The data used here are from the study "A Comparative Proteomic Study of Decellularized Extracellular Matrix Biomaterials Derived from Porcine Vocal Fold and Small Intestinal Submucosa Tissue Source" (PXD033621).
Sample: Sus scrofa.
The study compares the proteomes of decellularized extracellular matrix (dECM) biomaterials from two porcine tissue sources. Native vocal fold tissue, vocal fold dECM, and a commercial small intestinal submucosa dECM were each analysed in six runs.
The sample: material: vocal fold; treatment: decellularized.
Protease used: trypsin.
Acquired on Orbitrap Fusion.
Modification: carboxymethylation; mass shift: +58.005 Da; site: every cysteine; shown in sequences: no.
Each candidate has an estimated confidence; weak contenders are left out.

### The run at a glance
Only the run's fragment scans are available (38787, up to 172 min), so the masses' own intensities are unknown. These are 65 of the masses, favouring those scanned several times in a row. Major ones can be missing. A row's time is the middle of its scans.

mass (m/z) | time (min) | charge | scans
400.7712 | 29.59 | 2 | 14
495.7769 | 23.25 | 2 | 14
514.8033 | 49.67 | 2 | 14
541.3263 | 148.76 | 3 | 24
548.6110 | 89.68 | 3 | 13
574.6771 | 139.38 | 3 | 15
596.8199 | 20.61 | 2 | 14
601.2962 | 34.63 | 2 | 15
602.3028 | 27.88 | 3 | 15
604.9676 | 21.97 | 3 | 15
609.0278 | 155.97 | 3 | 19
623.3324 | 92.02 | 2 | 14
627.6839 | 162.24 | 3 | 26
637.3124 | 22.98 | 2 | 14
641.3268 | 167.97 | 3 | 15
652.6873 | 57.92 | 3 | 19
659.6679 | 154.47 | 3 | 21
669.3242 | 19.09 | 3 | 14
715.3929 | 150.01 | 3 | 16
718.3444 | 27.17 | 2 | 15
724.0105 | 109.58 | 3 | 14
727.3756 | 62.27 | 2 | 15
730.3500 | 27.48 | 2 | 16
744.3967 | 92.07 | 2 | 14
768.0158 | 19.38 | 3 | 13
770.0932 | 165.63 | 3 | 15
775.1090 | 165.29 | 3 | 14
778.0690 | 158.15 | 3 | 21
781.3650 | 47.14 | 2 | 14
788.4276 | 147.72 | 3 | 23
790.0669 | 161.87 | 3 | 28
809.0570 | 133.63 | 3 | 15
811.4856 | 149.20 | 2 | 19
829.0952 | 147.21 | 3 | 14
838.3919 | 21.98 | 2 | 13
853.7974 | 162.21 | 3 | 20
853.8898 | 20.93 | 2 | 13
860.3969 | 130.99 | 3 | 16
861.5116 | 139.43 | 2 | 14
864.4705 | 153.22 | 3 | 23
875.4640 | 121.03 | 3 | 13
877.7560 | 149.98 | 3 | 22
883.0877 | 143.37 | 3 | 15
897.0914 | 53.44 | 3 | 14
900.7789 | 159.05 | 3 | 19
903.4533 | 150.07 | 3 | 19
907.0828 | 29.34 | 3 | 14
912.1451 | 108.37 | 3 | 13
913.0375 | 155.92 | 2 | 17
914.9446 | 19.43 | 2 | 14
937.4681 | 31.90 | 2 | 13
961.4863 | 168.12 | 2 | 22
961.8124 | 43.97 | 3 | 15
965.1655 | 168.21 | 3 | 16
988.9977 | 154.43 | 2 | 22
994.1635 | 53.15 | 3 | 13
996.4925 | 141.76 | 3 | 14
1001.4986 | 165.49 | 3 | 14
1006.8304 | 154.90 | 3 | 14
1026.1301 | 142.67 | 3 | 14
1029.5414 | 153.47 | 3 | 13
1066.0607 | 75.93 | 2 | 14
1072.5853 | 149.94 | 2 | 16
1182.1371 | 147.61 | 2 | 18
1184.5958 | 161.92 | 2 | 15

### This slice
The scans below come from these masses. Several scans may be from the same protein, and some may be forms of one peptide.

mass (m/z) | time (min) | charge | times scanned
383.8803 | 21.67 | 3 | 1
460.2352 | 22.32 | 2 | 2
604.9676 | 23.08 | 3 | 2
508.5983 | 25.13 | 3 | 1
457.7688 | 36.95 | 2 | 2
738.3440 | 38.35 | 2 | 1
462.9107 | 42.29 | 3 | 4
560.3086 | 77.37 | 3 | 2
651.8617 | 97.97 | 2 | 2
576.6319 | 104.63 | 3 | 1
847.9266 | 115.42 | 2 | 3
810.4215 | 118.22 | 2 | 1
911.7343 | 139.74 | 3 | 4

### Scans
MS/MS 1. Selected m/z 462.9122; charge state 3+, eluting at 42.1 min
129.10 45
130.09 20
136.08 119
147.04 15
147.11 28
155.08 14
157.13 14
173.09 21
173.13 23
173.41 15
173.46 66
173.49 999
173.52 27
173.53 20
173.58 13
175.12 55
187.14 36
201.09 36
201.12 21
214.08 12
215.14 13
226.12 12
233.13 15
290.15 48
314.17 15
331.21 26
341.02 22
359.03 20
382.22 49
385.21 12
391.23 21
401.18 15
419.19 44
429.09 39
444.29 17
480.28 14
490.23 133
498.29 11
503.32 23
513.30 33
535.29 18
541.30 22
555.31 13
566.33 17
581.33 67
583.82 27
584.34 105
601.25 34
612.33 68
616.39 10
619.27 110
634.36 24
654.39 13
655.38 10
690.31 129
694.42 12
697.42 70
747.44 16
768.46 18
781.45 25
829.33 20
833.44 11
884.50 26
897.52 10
Peak assignments:
  175.12 y1
  290.15 y2
  419.19 y3
  490.23 y4
  619.27 y5
  690.31 y6
  513.30 b5
  584.34 b6
  697.42 b7
  768.46 b8
  401.18 y3-H2O
  601.25 y5-H2O
  566.33 b6-H2O
  314.17 LEA internal
  385.21 LEAA internal
Best candidate: AKLEAAIAEAEDR - secure, 99%
Another precursor seems to contribute: YGGPQHIVGSPFK (3+, m/z 462.91): y1 147.11, y3 391.23, y5 535.29, y6 634.36, y7 747.44, y8 884.50

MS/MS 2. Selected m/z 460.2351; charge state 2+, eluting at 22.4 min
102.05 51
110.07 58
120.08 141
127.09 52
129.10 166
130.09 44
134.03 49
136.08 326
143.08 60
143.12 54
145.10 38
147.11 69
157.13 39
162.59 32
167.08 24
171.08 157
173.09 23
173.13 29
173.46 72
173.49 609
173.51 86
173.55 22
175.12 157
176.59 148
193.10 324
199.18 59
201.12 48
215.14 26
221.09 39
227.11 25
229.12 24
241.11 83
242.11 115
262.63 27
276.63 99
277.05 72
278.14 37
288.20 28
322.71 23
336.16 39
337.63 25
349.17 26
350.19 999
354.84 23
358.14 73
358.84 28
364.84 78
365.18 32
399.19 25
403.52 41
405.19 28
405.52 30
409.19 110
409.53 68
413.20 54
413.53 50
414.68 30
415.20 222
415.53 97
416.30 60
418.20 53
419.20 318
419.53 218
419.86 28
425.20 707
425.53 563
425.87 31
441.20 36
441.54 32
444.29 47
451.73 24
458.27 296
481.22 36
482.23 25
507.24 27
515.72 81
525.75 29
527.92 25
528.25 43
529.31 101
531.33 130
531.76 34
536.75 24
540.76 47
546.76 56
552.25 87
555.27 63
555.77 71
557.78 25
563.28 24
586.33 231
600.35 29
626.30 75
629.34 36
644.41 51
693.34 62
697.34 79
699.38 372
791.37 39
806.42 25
Peak assignments: no ion series assigned
Best candidate: no reliable match

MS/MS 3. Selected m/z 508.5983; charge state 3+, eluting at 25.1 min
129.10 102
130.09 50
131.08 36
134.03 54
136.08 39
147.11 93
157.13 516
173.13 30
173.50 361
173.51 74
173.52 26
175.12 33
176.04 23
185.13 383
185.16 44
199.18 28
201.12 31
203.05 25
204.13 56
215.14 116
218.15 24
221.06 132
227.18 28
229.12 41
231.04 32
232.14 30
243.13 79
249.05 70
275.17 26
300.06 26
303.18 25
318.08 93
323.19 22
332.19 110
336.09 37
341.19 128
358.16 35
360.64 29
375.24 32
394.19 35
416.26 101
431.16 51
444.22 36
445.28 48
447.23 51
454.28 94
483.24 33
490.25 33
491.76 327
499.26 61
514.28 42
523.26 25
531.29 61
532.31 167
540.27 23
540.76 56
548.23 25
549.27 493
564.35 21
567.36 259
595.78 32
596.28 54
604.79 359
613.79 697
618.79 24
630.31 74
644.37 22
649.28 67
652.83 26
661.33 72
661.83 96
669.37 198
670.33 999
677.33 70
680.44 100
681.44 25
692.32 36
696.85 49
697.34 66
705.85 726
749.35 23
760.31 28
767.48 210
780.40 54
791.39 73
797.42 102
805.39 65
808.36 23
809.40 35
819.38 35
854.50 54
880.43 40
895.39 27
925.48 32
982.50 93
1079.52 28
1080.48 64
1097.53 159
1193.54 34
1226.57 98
Peak assignments:
  147.11 y1
  218.15 y2
  275.17 y3
  332.19 y4
  445.28 y5
  532.31 y6
  669.37 y7
  797.42 y8
  925.48 y9
  982.50 y10
  491.76 y10(2+)
  1097.53 y11
  549.27 y11(2+)
  1226.57 y12
  613.79 y12(2+)
  670.33 y13(2+)
  447.23 y13(3+)
  705.85 y14(2+)
  185.13 b2
  1079.52 b10
  129.10 y1-H2O
  130.09 y1-NH3
  201.12 y2-NH3
  780.40 y8-NH3
  483.24 y10-NH3(2+)
  540.76 y11-NH3(2+)
  604.79 y12-H2O(2+)
  661.33 y13-H2O(2+)
  661.83 y13-NH3(2+)
  696.85 y14-H2O(2+)
  697.34 y14-NH3(2+)
  157.13 a2
  215.14 IE-CO internal
  243.13 IE internal
Best candidate: IAIEDGQQHSLGGAK - secure, 99%

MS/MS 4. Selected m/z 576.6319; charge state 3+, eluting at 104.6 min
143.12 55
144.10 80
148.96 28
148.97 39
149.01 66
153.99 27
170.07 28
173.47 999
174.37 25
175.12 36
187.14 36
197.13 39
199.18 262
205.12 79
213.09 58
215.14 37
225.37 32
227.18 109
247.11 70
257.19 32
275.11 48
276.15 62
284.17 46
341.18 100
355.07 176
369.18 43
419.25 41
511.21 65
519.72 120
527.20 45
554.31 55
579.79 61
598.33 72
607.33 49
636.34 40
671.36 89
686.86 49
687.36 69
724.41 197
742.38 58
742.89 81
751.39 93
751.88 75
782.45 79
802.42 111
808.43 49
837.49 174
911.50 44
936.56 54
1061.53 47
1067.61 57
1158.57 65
Peak assignments:
  284.17 y2
  554.31 y5
  724.41 y7
  837.49 y8
  419.25 y8(2+)
  936.56 y9
  1067.61 y10
  671.36 y12(2+)
  369.18 b4-H2O
Best candidate: ESGICIMVLGLGNVHK - probable, 90%

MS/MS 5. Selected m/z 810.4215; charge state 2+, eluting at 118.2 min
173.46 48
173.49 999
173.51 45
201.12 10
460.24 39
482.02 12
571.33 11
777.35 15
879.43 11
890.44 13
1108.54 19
Peak assignments:
  460.24 y4
  777.35 y7
  890.44 y8
  1108.54 y10
Best candidate: ILDGLFAICGVPDTK - probable, 90%

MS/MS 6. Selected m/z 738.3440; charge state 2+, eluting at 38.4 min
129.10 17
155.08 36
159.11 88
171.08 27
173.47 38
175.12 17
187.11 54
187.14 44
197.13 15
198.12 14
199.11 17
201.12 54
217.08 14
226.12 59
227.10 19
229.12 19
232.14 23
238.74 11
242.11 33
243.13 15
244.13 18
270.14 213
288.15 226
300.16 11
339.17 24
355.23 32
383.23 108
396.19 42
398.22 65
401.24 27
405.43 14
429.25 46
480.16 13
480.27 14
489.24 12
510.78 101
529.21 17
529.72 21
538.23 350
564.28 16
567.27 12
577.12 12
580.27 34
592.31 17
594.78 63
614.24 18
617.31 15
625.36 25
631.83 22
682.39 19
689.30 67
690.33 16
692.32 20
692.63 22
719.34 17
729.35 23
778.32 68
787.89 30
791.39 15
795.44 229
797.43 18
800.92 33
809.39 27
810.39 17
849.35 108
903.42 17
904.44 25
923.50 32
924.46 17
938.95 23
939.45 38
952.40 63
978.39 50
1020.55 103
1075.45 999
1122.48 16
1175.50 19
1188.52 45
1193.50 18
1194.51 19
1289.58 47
Peak assignments:
  175.12 y1
  232.14 y2
  489.24 y4
  617.31 y5
  778.32 y6
  849.35 y7
  978.39 y8
  1075.45 y9
  538.23 y9(2+)
  1188.52 y10
  594.78 y10(2+)
  1289.58 y11
  187.11 b2
  288.15 b3
  401.24 b4
  529.21 y9-H2O(2+)
  529.72 y9-NH3(2+)
  270.14 b3-H2O
  383.23 b4-H2O
  159.11 a2
  199.11 PE-CO internal
  201.12 VT internal
  227.10 PE internal
Best candidate: SVTLPEACQQEGR - secure, 99%

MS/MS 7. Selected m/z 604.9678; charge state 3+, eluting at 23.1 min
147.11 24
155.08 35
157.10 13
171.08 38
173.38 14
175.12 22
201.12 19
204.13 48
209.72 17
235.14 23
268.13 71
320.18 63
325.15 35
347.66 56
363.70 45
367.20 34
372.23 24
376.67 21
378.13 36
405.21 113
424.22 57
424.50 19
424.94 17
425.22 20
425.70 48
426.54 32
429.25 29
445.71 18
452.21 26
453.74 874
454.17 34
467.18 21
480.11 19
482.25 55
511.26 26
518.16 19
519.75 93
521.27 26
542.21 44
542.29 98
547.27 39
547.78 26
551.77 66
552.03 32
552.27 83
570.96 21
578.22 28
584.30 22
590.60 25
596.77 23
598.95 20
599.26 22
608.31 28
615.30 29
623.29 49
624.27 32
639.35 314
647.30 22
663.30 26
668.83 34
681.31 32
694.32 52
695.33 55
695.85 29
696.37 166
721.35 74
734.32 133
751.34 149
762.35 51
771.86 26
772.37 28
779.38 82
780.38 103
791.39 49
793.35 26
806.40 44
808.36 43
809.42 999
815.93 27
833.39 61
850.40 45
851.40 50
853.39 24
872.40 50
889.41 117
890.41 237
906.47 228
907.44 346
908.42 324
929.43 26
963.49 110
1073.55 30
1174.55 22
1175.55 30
Peak assignments: no ion series assigned
Best candidate: no confident match

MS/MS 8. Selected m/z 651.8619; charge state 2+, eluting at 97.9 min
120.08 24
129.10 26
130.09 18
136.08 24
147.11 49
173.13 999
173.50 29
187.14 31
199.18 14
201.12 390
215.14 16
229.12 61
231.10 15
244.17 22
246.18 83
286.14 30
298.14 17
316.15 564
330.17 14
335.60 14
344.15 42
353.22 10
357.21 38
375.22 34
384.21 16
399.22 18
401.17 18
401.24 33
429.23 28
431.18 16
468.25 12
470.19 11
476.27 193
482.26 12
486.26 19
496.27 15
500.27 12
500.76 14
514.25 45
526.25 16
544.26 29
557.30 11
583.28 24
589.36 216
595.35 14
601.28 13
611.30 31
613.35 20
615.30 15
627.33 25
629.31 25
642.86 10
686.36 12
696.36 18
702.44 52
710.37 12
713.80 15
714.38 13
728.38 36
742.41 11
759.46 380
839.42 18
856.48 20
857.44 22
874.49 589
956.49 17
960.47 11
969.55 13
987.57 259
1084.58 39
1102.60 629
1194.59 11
Peak assignments:
  147.11 y1
  246.18 y2
  375.22 y3
  476.27 y4
  589.36 y5
  702.44 y6
  759.46 y7
  874.49 y8
  987.57 y9
  1102.60 y10
  201.12 b2
  316.15 b3
  429.23 b4
  544.26 b5
  601.28 b6
  129.10 y1-H2O
  130.09 y1-NH3
  357.21 y3-H2O
  856.48 y8-H2O
  1084.58 y10-H2O
  298.14 b3-H2O
  526.25 b5-H2O
  583.28 b6-H2O
  696.36 b7-H2O
  173.13 a2
  401.24 a4
  642.86 prec-H2O(2+)
  187.14 IT-CO internal
  215.14 IT internal
  229.12 LD internal
  231.10 TE internal
  286.14 LDG internal
  344.15 DLD internal
  399.22 LDGI internal
  401.17 DLDG internal
Best candidate: SLDLDGIITEVK - secure, 99%

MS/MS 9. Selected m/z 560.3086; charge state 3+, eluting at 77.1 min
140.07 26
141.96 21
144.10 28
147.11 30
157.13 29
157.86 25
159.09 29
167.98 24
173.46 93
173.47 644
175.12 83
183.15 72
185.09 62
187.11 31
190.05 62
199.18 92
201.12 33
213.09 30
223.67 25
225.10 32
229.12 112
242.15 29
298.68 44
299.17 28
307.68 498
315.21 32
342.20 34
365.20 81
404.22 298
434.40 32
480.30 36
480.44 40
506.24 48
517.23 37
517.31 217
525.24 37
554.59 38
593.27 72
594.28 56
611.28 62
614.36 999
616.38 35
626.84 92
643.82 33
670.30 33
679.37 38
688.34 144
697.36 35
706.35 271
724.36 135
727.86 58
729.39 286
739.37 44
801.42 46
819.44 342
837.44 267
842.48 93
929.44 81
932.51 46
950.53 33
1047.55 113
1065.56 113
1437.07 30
Peak assignments:
  175.12 y1
  404.22 y3
  517.31 y4
  614.36 y5
  307.68 y5(2+)
  729.39 y6
  365.20 y6(2+)
  842.48 y7
  611.28 b6
  724.36 b7
  837.44 b8
  950.53 b9
  1065.56 b10
  298.68 y5-H2O(2+)
  299.17 y5-NH3(2+)
  213.09 b2-H2O
  506.24 b5-H2O
  593.27 b6-H2O
  706.35 b7-H2O
  819.44 b8-H2O
  932.51 b9-H2O
  1047.55 b10-H2O
  201.12 SL internal
  225.10 HS internal
  229.12 ID internal
  342.20 LID internal
Best candidate: ETGVHSLLIDPLTQR - secure, 99%

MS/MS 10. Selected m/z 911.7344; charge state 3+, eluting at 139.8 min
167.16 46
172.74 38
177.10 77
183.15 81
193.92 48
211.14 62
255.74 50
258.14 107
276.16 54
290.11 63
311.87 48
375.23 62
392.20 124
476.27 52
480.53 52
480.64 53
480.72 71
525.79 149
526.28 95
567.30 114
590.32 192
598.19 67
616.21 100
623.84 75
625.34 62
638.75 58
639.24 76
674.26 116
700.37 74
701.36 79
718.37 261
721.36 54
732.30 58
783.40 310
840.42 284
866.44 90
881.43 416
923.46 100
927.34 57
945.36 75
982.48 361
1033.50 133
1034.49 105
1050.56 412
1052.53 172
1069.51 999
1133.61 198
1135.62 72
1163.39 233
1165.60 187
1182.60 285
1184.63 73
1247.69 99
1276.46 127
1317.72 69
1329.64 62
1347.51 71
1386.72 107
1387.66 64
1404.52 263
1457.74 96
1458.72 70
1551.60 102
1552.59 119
Peak assignments:
  276.16 y2
  375.23 y3
  476.27 y4
  590.32 y5
  718.37 y6
  881.43 y7
  982.48 y8
  1069.51 y9
  1182.60 y10
  1457.74 y13
  616.21 b5
  945.36 b8
  1163.39 b10
  1276.46 b11
  1347.51 b12
  1404.52 b13
  1551.60 b14
  258.14 y2-H2O
  700.37 y6-H2O
  701.36 y6-NH3
  598.19 b5-H2O
  927.34 b8-H2O
  177.10 a2
  1552.59 b14 13C
Best candidate: FGSYCPTMCGIAGFLSTYQNTVEK - secure, 99%

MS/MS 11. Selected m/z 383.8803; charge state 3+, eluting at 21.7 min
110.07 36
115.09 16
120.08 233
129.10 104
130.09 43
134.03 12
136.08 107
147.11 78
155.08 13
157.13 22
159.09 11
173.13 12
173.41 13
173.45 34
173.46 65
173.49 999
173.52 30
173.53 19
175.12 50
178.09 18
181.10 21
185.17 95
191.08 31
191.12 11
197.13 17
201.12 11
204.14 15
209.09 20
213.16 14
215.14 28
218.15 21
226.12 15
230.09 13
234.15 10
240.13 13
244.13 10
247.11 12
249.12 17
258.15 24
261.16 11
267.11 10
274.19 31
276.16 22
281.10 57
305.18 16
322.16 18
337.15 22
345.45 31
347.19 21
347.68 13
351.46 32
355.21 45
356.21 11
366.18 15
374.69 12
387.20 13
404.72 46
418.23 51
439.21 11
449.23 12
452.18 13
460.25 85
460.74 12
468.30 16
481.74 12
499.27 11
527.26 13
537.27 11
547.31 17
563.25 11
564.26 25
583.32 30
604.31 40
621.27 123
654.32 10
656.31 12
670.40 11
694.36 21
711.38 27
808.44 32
Peak assignments:
  147.11 y1
  218.15 y2
  355.21 y3
  468.30 y4
  583.32 y5
  711.38 y6
  808.44 y7
  404.72 y7(2+)
  213.16 b2
  129.10 y1-H2O
  130.09 y1-NH3
  201.12 y2-NH3
  694.36 y6-NH3
  347.19 y6-H2O(2+)
  347.68 y6-NH3(2+)
  185.17 a2
  110.07 immonium H
Best candidate: VIEPQDIHAK - secure, 99%

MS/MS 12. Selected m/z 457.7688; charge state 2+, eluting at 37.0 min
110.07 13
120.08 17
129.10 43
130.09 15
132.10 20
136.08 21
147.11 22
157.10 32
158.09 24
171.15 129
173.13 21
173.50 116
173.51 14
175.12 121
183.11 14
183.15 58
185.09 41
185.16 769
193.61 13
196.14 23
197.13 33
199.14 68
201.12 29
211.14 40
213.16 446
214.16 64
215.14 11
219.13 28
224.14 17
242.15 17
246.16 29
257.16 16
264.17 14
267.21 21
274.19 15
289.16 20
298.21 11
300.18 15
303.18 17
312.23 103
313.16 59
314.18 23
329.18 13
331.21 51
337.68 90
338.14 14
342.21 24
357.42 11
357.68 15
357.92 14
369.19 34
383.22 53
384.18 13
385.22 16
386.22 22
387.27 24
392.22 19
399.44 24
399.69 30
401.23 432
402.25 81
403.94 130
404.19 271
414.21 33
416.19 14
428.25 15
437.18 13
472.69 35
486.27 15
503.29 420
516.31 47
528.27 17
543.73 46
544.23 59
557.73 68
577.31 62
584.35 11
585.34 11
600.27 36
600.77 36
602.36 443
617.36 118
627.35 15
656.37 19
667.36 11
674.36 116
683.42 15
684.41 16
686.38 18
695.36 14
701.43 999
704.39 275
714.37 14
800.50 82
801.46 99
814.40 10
Peak assignments:
  175.12 y1
  274.19 y2
  387.27 y3
  516.31 y4
  617.36 y5
  704.39 y6
  401.23 y7(2+)
  211.14 b2
  528.27 b5
  158.09 y1-NH3
  257.16 y2-NH3
  686.38 y6-H2O
  392.22 y7-H2O(2+)
  183.15 a2
Best candidate: LPSTELVR - secure, 99%

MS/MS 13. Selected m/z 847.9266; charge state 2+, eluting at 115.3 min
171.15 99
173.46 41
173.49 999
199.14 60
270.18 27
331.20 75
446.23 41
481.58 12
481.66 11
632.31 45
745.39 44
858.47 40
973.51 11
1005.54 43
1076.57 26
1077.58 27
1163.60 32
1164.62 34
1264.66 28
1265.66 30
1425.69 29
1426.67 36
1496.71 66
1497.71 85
Peak assignments:
  331.20 y3
  446.23 y4
  632.31 y5
  745.39 y6
  858.47 y7
  1005.54 y8
  1076.57 y9
  1163.60 y10
  1264.66 y11
  1425.69 y12
  1496.71 y13
  199.14 b2
  270.18 b3
  171.15 a2
  1077.58 y9 13C
  1164.62 y10 13C
  1265.66 y11 13C
  1497.71 y13 13C
Best candidate: VVACTSAFLLWDPSK - secure, 99%

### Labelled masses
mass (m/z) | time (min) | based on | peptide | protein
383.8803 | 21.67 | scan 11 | VIEPQDIHAK | SELENBP1
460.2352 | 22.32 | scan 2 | unknown | -
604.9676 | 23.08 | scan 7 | unknown | -
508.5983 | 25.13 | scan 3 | IAIEDGQQHSLGGAK | FGG
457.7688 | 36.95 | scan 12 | LPSTELVR | Apolipoprotein F (A0A4X1W7I8)
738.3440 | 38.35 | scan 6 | SVTLPEACQQEGR | Apolipoprotein F (A0A4X1W7I8)
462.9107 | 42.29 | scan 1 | AKLEAAIAEAEDR | Keratin, type II cytoskeletal 7 (A0A4X1WC36) (or a close relative)
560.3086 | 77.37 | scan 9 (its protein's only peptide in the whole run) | ETGVHSLLIDPLTQR | MYPN (rests on one peptide)
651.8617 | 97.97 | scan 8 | SLDLDGIITEVK | a variant or close relative of Keratin, type II cytoskeletal 7 (A0A4X1WC36)
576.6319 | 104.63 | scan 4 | ESGICIMVLGLGNVHK | COL6A5
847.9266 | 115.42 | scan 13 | VVACTSAFLLWDPSK | BLVRB
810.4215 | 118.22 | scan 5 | ILDGLFAICGVPDTK | HARS1
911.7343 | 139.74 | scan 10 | FGSYCPTMCGIAGFLSTYQNTVEK | FGG

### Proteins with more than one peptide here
- Scans 1 and 8: 2 peptides of Keratin, type II cytoskeletal 7 (A0A4X1WC36) or of its close relatives.
- Scans 3 and 10: 2 peptides of Fibrinogen gamma chain (FGG, A0A8D1JIK3). These scans cover residues 42-65 and 419-433 of its 454 residues.
- Scans 6 and 12: 2 peptides of Apolipoprotein F (A0A4X1W7I8). These scans cover residues 205-217 and 234-241 of its 313 residues.